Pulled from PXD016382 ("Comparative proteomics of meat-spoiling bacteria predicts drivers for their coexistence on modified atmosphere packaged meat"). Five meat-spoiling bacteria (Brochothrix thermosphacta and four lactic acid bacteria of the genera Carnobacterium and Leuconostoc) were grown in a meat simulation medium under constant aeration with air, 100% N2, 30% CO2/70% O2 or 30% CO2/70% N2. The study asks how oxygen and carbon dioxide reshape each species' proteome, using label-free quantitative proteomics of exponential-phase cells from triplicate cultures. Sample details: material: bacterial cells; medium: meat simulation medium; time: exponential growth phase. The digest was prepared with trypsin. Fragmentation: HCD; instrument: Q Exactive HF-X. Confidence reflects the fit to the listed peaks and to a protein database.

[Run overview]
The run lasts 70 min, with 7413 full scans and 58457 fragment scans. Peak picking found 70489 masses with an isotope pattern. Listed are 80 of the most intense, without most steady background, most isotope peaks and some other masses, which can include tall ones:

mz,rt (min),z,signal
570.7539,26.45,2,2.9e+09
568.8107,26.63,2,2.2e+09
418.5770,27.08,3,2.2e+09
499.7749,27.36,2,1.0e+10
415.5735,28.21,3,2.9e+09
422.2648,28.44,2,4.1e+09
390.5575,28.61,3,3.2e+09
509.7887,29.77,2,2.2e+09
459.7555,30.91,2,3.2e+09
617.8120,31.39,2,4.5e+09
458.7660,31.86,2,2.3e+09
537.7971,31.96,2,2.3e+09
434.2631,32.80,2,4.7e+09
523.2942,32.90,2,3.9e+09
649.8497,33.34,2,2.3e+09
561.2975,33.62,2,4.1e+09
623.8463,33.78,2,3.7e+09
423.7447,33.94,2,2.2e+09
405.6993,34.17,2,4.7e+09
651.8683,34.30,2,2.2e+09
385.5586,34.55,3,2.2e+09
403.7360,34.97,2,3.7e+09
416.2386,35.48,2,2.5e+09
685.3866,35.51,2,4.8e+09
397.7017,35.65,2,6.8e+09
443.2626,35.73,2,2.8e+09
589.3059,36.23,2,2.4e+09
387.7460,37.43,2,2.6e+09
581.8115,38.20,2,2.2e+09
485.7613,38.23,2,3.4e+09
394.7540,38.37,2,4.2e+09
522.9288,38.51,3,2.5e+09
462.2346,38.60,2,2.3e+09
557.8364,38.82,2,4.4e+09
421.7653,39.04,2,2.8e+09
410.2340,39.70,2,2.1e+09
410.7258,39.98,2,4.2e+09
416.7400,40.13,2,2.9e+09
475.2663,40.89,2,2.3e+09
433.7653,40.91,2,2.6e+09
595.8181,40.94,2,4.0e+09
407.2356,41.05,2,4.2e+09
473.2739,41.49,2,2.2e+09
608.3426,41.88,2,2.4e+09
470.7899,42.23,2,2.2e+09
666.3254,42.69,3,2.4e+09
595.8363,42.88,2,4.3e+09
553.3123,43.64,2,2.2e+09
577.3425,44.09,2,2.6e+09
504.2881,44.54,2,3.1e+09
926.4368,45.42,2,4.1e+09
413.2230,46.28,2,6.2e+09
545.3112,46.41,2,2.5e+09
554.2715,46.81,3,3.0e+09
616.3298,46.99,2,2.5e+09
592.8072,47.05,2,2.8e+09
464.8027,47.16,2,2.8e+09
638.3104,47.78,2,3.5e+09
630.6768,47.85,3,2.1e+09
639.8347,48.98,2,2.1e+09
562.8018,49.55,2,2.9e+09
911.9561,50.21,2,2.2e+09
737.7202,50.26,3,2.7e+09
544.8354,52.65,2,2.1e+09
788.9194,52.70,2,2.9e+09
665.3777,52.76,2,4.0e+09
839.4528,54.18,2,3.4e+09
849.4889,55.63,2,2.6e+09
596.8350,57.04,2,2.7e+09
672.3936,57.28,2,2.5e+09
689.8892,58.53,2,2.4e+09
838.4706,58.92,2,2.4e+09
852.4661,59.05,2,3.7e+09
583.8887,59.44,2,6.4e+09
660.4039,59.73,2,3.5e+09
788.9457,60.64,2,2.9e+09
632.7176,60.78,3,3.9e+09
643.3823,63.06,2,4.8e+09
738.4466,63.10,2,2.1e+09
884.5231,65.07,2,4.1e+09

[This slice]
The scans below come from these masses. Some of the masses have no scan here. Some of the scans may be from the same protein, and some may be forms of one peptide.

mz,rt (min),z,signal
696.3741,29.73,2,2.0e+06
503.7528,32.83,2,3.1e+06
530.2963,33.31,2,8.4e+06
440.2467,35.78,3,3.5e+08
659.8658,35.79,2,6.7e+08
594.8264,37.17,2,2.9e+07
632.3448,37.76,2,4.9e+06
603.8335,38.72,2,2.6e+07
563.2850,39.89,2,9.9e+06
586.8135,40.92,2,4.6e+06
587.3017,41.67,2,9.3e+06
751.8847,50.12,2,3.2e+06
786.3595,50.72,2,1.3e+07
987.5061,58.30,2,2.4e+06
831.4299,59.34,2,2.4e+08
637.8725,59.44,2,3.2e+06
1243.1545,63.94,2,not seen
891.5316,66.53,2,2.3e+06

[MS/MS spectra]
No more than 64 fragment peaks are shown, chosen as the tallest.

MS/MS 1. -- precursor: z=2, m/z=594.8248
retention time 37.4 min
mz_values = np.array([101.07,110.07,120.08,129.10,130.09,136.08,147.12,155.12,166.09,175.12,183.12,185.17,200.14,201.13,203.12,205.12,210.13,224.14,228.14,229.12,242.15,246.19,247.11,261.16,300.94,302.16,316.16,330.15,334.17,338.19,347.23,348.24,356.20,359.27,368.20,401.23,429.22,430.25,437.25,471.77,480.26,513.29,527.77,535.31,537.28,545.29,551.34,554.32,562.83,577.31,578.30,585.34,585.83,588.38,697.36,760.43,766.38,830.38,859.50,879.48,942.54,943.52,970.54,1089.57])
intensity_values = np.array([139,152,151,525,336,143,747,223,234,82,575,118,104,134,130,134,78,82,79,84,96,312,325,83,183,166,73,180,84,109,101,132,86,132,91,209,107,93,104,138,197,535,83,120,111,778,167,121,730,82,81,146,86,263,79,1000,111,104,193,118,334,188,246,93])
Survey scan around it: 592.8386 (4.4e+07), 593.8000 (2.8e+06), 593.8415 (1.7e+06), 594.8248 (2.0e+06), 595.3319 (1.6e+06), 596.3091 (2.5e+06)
Top candidate: VM[+15.9949]T[-18.0106]VGDTQLVK
Match confidence: 0.90
Annotated peaks: 101.07 [immonium Q], 129.10 [y1-18], 130.09 [y1-17], 147.12 [y1], 183.12 [b2-64], 242.15 [internal-QL], 246.19 [y2], 247.11 [b2], 302.16 [a3], 330.15 [b3], 359.27 [y3], 401.23 [a4], 429.22 [b4], 471.77 [y9^2], 513.29 [y10-64^2], 537.28 [b6-64], 545.29 [y10^2], 562.83 [precursor-64^2], 585.83 [precursor-18^2], 588.38 [y5], 760.43 [y7], 766.38 [b8-64], 830.38 [b8], 859.50 [y8], 879.48 [b9-64], 942.54 [y9], 1089.57 [y10]

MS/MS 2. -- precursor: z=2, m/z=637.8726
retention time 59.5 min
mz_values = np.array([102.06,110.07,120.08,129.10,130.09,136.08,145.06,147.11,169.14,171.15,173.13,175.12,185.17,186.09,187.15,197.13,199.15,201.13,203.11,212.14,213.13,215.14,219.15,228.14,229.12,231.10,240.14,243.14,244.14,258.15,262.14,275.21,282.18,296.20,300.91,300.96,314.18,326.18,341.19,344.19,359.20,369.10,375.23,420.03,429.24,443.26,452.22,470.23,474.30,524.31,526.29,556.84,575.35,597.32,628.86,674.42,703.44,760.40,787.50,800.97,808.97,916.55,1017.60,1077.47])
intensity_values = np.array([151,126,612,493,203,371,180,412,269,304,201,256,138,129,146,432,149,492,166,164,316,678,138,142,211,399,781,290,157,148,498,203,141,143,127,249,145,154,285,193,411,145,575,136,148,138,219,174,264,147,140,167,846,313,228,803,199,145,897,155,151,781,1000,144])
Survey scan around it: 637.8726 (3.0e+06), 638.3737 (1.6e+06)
Top candidate: GSLTELVTVLDK
Match confidence: 0.99
Annotated peaks: 102.06 [immonium E], 129.10 [y1-18], 130.09 [y1-17], 145.06 [b2], 147.11 [y1], 173.13 [internal-SL-28], 187.15 [internal-LT-28], 197.13 [internal-LT-18], 201.13 [internal-SL], 203.11 [internal-TE-28], 215.14 [internal-LT], 229.12 [internal-LD], 231.10 [internal-TE], 240.14 [b3-18], 243.14 [internal-EL], 244.14 [y2-18], 258.15 [b3], 262.14 [y2], 326.18 [internal-LTE-18], 341.19 [b4-18], 344.19 [internal-LTE], 359.20 [b4], 375.23 [y3], 429.24 [internal-TVLD], 443.26 [internal-TELV], 470.23 [b5-18], 474.30 [y4], 556.84 [y10-18^2], 575.35 [y5], 628.86 [precursor-18^2], 674.42 [y6], 787.50 [y7], 916.55 [y8], 1017.60 [y9]

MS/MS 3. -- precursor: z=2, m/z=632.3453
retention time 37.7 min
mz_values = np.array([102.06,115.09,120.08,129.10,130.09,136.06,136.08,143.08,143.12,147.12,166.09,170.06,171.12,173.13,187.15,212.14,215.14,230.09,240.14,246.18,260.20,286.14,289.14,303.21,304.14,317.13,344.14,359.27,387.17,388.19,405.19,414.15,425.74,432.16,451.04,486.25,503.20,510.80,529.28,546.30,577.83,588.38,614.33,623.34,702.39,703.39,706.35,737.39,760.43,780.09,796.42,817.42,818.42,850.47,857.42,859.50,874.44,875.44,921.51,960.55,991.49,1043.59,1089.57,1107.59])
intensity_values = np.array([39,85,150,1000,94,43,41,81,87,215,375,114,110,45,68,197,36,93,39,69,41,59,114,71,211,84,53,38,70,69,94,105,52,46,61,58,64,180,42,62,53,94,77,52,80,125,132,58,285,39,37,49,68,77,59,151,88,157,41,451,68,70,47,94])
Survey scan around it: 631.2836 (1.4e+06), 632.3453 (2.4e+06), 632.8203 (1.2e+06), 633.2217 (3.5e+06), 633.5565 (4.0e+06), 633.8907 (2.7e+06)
Relative to scan 1, the neutral mass is about 75.04 Da heavier. Recurring here: scan 1's y1, y2, y3, y5, y7 and y8. Moved by the same mass: scan 1's b3 to 405.19.
Top candidate: [+57.0215]-VM[+15.9949]TVGDTQLVK
Match confidence: 0.85
Annotated peaks: 129.10 [a1], 130.09 [y1-17], 147.12 [y1], 240.14 [b2-64], 246.18 [y2], 304.14 [b2], 359.27 [y3], 387.17 [b3-18], 405.19 [b3], 486.25 [b4-18], 588.38 [y5], 623.34 [precursor-18^2], 760.43 [y7], 859.50 [y8], 960.55 [y9], 1043.59 [y10-64], 1089.57 [y10-18], 1107.59 [y10]

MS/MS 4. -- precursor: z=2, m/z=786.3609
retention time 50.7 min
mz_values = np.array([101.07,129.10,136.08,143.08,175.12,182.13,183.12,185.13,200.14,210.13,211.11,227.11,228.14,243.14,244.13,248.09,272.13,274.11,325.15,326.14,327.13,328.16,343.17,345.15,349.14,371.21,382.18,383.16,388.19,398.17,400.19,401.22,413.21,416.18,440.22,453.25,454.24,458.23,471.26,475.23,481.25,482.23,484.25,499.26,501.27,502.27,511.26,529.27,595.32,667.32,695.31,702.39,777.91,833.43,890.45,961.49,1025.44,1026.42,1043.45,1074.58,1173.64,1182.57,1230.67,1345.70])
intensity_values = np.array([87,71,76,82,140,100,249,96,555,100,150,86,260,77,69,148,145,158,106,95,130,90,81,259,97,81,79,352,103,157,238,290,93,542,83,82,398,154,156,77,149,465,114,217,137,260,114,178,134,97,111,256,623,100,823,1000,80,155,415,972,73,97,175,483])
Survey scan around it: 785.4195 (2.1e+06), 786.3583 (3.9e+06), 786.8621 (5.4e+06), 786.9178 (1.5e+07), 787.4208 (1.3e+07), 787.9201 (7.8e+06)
Top candidate: AASDAIPETFGYTND
Match confidence: 0.90
Annotated peaks: 136.08 [immonium Y], 143.08 [b2], 248.09 [y2], 327.13 [b4-18], 345.15 [b4], 349.14 [y3], 388.19 [a5], 398.17 [b5-18], 416.18 [b5], 501.27 [a6], 511.26 [b6-18], 529.27 [b6], 1025.44 [y9-18], 1026.42 [y9-17], 1043.45 [y9]

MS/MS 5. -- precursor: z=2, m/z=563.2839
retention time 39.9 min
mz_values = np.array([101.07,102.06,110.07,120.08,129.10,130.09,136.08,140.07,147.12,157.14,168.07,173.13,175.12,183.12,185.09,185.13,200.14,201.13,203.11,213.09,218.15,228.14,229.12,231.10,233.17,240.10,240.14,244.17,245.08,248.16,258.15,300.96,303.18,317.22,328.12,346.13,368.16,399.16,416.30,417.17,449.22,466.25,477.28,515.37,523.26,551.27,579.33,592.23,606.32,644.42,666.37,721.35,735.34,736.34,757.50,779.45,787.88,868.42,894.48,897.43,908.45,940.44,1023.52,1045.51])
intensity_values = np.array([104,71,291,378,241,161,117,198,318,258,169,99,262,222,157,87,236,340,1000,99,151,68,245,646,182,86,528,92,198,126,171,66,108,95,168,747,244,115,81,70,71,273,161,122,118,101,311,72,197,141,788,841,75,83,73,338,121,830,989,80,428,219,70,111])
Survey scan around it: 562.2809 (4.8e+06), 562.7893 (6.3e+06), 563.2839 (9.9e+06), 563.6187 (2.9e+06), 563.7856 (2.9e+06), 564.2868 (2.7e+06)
Top candidate: GSLFDETQTK
Match confidence: 0.99
Annotated peaks: 101.07 [immonium Q], 102.06 [immonium E], 120.08 [immonium F], 129.10 [y1-18], 130.09 [y1-17], 147.12 [y1], 240.14 [b3-18], 248.16 [y2], 258.15 [b3], 328.12 [internal-DET-18], 346.13 [internal-DET], 477.28 [y4], 606.32 [y5], 721.35 [y6], 868.42 [y7]

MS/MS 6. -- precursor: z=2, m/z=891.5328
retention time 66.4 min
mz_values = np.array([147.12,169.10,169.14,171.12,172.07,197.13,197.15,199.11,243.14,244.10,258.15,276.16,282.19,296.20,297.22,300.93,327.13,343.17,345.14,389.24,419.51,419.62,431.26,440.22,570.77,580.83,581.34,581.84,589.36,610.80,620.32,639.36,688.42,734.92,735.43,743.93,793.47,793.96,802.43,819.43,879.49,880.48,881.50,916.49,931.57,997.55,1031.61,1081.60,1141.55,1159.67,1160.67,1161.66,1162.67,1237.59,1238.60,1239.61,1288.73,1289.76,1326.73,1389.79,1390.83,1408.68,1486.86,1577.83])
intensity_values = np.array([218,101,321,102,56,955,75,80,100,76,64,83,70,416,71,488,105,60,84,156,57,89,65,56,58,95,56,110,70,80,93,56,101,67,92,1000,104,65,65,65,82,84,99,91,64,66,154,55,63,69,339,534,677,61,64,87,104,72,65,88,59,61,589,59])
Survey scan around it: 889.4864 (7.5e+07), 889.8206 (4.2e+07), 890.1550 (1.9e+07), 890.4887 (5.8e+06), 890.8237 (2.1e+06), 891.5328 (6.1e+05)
Top candidate: unidentified

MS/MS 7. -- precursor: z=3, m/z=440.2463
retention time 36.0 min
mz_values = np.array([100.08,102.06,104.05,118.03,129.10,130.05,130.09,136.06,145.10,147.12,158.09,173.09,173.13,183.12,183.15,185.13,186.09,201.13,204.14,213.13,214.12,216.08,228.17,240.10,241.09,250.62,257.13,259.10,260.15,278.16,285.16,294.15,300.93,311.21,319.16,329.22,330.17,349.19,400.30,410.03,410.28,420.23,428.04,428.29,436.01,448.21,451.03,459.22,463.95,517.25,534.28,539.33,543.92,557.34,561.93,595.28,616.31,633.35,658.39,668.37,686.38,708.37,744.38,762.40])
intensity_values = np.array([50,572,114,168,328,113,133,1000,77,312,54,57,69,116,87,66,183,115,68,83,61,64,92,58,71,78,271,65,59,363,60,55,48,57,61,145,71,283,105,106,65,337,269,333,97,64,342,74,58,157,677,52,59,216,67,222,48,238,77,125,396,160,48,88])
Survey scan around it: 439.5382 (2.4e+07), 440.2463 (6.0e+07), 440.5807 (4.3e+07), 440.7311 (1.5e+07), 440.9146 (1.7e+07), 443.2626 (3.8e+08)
Top candidate: KVTVEEVNAAMK
Match confidence: 0.99
Annotated peaks: 102.06 [immonium E], 104.05 [immonium M], 129.10 [y1-18], 130.09 [y1-17], 147.12 [y1], 158.09 [internal-NA-28], 173.13 [internal-VT-28], 183.12 [internal-VT-18], 186.09 [internal-NA], 201.13 [internal-VT], 214.12 [internal-VN], 228.17 [b2], 241.09 [internal-EE-18], 257.13 [internal-NAA], 259.10 [internal-EE], 260.15 [y2-18], 278.16 [y2], 285.16 [internal-VNA], 311.21 [b3-18], 329.22 [b3], 330.17 [internal-TVE], 349.19 [y3], 400.30 [a4], 410.28 [b4-18], 420.23 [y4], 428.29 [b4], 459.22 [internal-TVEE], 517.25 [y5-17], 534.28 [y5], 539.33 [b5-18], 557.34 [b5], 633.35 [y6], 658.39 [a6], 668.37 [b6-18], 686.38 [b6], 744.38 [y7-18], 762.40 [y7]

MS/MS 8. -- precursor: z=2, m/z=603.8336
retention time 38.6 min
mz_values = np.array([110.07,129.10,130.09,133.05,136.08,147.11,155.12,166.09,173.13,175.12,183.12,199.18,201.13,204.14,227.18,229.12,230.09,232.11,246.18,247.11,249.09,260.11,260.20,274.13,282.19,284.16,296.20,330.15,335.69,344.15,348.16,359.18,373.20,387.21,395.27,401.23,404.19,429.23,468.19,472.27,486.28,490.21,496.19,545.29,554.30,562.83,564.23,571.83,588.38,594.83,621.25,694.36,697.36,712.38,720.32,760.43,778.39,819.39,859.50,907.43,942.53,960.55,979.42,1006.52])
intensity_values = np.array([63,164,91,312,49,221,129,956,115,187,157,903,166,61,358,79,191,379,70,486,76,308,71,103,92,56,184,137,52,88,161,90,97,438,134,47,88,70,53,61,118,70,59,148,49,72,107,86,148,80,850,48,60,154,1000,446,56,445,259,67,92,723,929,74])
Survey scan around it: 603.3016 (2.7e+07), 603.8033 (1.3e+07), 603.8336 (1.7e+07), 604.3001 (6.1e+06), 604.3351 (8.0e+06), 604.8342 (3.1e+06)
Against scan 3, this peptide measures about 57.02 Da lighter. The peaks in common include that scan's y1, y2, y5, y7, y8 and y9. Shifted by that mass: that scan's b2 to 247.11, b3 to 348.16.
Top candidate: VM[+15.9949]TVGDTQLVK
Match confidence: 0.99
Annotated peaks: 129.10 [y1-18], 130.09 [y1-17], 147.11 [y1], 183.12 [b2-64], 246.18 [y2], 247.11 [b2], 284.16 [b3-64], 330.15 [b3-18], 348.16 [b3], 472.27 [y9-17^2], 545.29 [y10-18^2], 554.30 [y10^2], 571.83 [precursor-64^2], 588.38 [y5], 594.83 [precursor-18^2], 760.43 [y7], 859.50 [y8], 960.55 [y9]
Probable co-eluting peptide: IIC[+57.0215]VVGC[+57.0215]GGDR [z=2] - 175.12 [y1], 227.18 [b2], 387.21 [b3], 404.19 [y4], 486.28 [b4], 564.23 [y5], 621.25 [y6], 720.32 [y7], 819.39 [y8], 979.42 [y9]

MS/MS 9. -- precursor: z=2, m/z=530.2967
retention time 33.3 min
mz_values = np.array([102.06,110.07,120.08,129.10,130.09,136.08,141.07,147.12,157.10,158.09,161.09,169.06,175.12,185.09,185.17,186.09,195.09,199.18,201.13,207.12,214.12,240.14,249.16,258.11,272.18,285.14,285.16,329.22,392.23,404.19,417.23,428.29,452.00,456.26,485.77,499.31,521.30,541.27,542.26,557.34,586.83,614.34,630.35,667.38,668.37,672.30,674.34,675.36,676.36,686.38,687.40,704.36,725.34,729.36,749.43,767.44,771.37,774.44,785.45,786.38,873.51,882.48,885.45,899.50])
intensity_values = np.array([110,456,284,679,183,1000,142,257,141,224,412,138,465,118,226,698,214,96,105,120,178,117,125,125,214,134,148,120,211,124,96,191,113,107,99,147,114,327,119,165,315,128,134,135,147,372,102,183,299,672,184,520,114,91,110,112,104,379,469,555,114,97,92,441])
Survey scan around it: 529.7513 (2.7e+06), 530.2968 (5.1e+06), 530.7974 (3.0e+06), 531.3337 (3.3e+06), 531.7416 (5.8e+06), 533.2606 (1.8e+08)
Compared with scan 7, the neutral mass is about 259.14 Da lighter. The peaks in common include that scan's b3, b4, b5 and b6. Shifted by that mass: scan 7's y4 to 161.09 (y2 here).
Top candidate: KVTVEEVNAA
Match confidence: 0.99
Annotated peaks: 102.06 [immonium E], 161.09 [y2], 258.11 [y3-17], 329.22 [b3], 428.29 [b4], 485.77 [b9^2], 557.34 [b5], 668.37 [b6-18], 686.38 [b6], 767.44 [b7-18], 785.45 [b7], 899.50 [b8]

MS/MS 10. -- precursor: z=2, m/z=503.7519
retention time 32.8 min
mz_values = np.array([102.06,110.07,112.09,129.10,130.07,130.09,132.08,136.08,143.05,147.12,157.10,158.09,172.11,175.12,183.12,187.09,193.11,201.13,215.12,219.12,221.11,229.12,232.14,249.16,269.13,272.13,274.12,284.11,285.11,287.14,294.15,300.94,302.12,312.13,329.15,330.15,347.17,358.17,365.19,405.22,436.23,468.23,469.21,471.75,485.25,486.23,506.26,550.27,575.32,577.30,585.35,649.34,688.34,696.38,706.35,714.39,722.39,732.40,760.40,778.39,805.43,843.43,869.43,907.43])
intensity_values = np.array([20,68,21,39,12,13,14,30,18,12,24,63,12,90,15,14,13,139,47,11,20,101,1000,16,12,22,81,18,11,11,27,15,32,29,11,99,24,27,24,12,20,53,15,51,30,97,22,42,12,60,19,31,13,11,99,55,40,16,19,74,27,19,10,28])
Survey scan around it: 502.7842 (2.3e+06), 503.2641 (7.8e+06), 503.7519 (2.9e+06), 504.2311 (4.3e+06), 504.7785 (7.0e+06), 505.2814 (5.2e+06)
Top candidate: VEEVNAAM[+15.9949]K
Match confidence: 0.99
Annotated peaks: 102.06 [immonium E], 129.10 [y1-18], 130.09 [y1-17], 147.12 [y1], 201.13 [a2], 229.12 [b2], 294.15 [y2], 358.17 [b3], 365.19 [y3], 436.23 [y4], 550.27 [y5], 649.34 [y6], 714.39 [y7-64], 778.39 [y7], 843.43 [y8-64], 907.43 [y8]

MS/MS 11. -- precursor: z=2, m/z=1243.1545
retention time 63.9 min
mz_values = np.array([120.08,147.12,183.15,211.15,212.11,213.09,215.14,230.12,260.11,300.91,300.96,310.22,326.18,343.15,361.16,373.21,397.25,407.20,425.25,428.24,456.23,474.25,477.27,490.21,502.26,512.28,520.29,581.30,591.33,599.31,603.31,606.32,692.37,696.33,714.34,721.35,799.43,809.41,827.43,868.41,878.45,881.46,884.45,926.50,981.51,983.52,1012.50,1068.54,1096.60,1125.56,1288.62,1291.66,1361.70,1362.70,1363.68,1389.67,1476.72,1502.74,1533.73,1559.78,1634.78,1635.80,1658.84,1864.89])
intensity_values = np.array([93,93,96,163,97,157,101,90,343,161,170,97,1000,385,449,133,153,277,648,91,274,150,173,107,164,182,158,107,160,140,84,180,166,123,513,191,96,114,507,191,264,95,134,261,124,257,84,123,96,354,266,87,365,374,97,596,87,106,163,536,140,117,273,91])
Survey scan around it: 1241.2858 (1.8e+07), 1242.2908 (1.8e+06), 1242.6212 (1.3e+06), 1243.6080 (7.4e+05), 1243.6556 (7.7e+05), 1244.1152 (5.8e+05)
Compared with scan 5, the neutral mass is about 1359.74 Da heavier. Recurring here: scan 5's y1, y4, y5, y6 and y7.
Top candidate: DPIVSSDIVGITYGSLFDETQTK
Match confidence: 0.90
Annotated peaks: 120.08 [immonium F], 147.12 [y1], 183.15 [internal-PI-28], 211.15 [internal-PI], 212.11 [internal-TQ-18], 213.09 [b2], 215.14 [internal-IT], 230.12 [internal-TQ], 310.22 [internal-PIV], 326.18 [b3], 397.25 [a4], 425.25 [b4], 477.27 [y4], 512.28 [b5], 581.30 [b6-18], 599.31 [b6], 606.32 [y5], 696.33 [b7-18], 714.34 [b7], 721.35 [y6], 799.43 [a8], 809.41 [b8-18], 827.43 [b8], 868.41 [y7], 926.50 [b9], 981.51 [y8], 983.52 [b10], 1068.54 [y9], 1096.60 [b11], 1125.56 [y10], 1288.62 [y11], 1389.67 [y12], 1559.78 [y14], 1658.84 [y15]

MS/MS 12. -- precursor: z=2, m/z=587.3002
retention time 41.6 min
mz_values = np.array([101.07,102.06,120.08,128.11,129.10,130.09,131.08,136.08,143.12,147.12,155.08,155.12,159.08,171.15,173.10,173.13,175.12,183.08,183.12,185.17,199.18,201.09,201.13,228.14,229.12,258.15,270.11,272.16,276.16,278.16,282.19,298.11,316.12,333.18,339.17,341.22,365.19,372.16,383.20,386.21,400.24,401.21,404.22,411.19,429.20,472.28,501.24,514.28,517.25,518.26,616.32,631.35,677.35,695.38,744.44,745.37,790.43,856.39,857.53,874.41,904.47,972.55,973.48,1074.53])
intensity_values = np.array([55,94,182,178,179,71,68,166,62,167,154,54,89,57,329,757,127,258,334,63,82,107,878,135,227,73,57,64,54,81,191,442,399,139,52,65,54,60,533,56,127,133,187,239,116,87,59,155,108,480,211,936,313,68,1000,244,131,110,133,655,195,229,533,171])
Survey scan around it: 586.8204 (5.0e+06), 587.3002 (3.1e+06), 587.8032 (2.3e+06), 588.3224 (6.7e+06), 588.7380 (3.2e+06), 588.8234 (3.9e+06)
Top candidate: VTVEEVN[-17.0265]AAMK
Match confidence: 0.70
Annotated peaks: 102.06 [immonium E], 129.10 [y1-18], 130.09 [y1-17], 147.12 [y1], 173.13 [a2], 183.12 [b2-18], 201.13 [b2], 278.16 [y2], 282.19 [b3-18], 339.17 [internal-VN[-17.0265]AA], 517.25 [y5], 616.32 [y6], 745.37 [y7], 856.39 [y8-18], 874.41 [y8], 973.48 [y9], 1074.53 [y10]

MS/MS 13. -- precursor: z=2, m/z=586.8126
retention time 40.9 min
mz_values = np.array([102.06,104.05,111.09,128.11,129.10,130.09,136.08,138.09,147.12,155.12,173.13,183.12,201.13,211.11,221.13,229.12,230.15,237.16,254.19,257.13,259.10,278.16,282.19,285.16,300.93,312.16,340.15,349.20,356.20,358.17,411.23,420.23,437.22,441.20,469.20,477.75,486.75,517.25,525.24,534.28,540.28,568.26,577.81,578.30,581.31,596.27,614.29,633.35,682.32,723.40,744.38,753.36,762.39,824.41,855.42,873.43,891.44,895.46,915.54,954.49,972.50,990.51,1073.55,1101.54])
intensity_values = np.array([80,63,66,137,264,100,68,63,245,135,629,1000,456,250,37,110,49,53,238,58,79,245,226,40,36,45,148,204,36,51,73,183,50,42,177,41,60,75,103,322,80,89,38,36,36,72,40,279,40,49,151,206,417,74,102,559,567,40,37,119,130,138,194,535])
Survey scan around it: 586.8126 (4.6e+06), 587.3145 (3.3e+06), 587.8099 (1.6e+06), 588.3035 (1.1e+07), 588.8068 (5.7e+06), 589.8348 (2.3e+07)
Compared with scan 7, the neutral mass is about 146.11 Da lighter. The peaks in common include scan 7's y1, y2, y3, y4, y5, y6 and y7. Shifted by that mass: that scan's b5 to 411.23 (b4 here), b6 to 540.28 (b5 here).
Top candidate: VTVE[-18.0106]EVNAAMK
Match confidence: 0.85
Annotated peaks: 102.06 [immonium E], 104.05 [immonium M], 129.10 [y1-18], 130.09 [y1-17], 147.12 [y1], 173.13 [a2], 183.12 [b2-18], 201.13 [b2], 211.11 [internal-VE[-18.0106]], 229.12 [internal-EV], 257.13 [internal-NAA], 278.16 [y2], 282.19 [b3-18], 285.16 [internal-VNA], 312.16 [internal-TVE[-18.0106]], 340.15 [internal-VE[-18.0106]E], 349.20 [y3], 356.20 [internal-VNAA], 411.23 [b4], 420.23 [y4], 437.22 [y8^2], 441.20 [internal-TVE[-18.0106]E], 477.75 [y9-18^2], 486.75 [y9^2], 517.25 [y5-17], 534.28 [y5], 540.28 [b5], 577.81 [precursor-18^2], 578.30 [precursor-17^2], 633.35 [y6], 744.38 [y7-18], 762.39 [y7], 855.42 [y8-18], 873.43 [y8], 895.46 [b9], 954.49 [y9-18], 972.50 [y9], 1073.55 [y10]

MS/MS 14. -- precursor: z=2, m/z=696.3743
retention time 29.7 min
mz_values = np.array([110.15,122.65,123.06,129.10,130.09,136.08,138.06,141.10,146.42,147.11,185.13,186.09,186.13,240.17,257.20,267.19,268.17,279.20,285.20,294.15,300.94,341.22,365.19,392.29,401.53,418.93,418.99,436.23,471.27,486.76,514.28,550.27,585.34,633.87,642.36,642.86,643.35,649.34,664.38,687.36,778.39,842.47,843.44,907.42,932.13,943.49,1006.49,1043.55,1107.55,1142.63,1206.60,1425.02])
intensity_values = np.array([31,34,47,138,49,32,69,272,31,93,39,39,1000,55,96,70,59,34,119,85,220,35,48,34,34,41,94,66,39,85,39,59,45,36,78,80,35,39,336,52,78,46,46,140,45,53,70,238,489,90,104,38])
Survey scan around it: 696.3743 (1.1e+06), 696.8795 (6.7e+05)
Compared with scan 10, this peptide measures about 385.24 Da heavier. The peaks in common include scan 10's y1, y2, y3, y4, y5, y6, y7 and y8.
Top candidate: [+57.0215]-KVTVEEVNAAM[+15.9949]K
Match confidence: 0.90
Annotated peaks: 129.10 [y1-18], 130.09 [y1-17], 147.11 [y1], 186.09 [internal-NA], 186.13 [b1], 257.20 [a2], 267.19 [b2-18], 268.17 [b2-17], 285.20 [b2], 294.15 [y2], 365.19 [y3], 436.23 [y4], 514.28 [b9^2], 550.27 [y5], 585.34 [y6-64], 649.34 [y6], 664.38 [precursor-64^2], 687.36 [precursor-18^2], 778.39 [y7], 842.47 [b7], 843.44 [y8-64], 907.42 [y8], 1006.49 [y9], 1043.55 [y10-64], 1107.55 [y10], 1142.63 [y11-64]

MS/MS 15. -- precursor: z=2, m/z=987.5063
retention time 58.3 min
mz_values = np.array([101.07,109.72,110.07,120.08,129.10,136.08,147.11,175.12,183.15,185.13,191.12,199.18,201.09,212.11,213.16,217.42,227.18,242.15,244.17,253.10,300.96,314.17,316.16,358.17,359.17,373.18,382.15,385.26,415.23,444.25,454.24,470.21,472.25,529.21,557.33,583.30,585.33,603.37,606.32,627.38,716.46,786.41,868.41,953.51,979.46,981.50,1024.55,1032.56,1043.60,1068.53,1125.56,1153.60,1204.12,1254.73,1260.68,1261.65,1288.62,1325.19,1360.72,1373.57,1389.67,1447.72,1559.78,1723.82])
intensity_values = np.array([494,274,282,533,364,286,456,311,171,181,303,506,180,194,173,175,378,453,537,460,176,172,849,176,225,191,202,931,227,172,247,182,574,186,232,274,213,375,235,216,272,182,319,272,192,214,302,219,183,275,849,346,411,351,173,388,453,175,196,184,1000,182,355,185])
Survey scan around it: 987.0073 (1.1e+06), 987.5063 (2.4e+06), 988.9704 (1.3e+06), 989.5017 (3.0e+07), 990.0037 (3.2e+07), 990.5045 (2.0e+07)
Compared with scan 11, the neutral mass is about 511.30 Da lighter. Shared peaks include scan 11's y5, y7, y8, y9, y10, y11, y12 and y14.
Top candidate: SDIVGITYGSLFDETQTK
Match confidence: 0.99
Annotated peaks: 101.07 [immonium Q], 120.08 [immonium F], 129.10 [y1-18], 136.08 [immonium Y], 147.11 [y1], 316.16 [b3], 415.23 [b4], 444.25 [a5], 454.24 [b5-18], 472.25 [b5], 585.33 [b6], 606.32 [y5], 868.41 [y7], 981.50 [y8], 1068.53 [y9], 1125.56 [y10], 1288.62 [y11], 1389.67 [y12], 1559.78 [y14]

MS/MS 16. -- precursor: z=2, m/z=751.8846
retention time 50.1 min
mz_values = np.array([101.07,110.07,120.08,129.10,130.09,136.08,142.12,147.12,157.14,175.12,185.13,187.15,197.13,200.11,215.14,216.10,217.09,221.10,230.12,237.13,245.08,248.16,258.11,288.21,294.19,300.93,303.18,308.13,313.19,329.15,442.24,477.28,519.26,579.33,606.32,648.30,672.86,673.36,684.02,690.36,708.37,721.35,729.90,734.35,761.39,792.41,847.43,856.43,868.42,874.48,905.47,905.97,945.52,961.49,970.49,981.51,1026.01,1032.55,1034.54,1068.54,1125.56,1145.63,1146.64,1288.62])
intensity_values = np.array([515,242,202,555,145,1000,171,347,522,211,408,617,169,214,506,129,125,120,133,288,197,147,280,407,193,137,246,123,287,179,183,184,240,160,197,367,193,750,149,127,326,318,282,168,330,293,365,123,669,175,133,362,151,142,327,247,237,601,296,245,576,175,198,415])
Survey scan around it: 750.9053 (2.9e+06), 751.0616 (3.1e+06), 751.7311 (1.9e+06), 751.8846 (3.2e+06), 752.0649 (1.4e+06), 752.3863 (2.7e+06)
Against scan 5, the neutral mass is about 377.20 Da heavier. Recurring here: that scan's y1, y2, y4, y5, y6 and y7.
Top candidate: ITYGSLFDETQTK
Match confidence: 0.99
Annotated peaks: 101.07 [immonium Q], 120.08 [immonium F], 129.10 [y1-18], 130.09 [y1-17], 136.08 [immonium Y], 147.12 [y1], 187.15 [a2], 197.13 [b2-18], 215.14 [b2], 248.16 [y2], 308.13 [internal-YGS], 477.28 [y4], 606.32 [y5], 721.35 [y6], 868.42 [y7], 981.51 [y8], 1068.54 [y9], 1125.56 [y10], 1288.62 [y11]

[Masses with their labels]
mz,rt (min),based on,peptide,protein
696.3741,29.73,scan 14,[+57.0215]-KVTVEEVNAAM[+15.9949]K,gap
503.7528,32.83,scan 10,VEEVNAAM[+15.9949]K,gap
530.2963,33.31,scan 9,KVTVEEVNAA,gap
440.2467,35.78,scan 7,KVTVEEVNAAMK,gap
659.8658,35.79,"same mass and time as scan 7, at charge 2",KVTVEEVNAAMK,gap
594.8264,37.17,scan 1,VM[+15.9949]T[-18.0106]VGDTQLVK,gap
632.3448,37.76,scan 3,[+57.0215]-VM[+15.9949]TVGDTQLVK,gap
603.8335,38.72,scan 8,VM[+15.9949]TVGDTQLVK,gap
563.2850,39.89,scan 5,GSLFDETQTK,gap
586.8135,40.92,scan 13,VTVE[-18.0106]EVNAAMK,gap
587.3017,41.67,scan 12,VTVEEVN[-17.0265]AAMK (uncertain),"gap, if the peptide is right"
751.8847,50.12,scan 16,ITYGSLFDETQTK,gap
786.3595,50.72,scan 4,AASDAIPETFGYTND,gap
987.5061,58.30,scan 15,SDIVGITYGSLFDETQTK,gap
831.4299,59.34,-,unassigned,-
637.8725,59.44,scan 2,GSLTELVTVLDK,gap
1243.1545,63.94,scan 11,DPIVSSDIVGITYGSLFDETQTK,gap
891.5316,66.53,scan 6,unassigned,-

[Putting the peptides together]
- Scans 1, 2, 3, 4, 5, 7, 8, 9, 10, 11, 13, 14, 15 and 16: 11 peptides of Glyceraldehyde-3-phosphate dehydrogenase (gap, A0A1D2K175). These scans cover residues 240-311 of its 338 residues. Scan 12 may belong here too.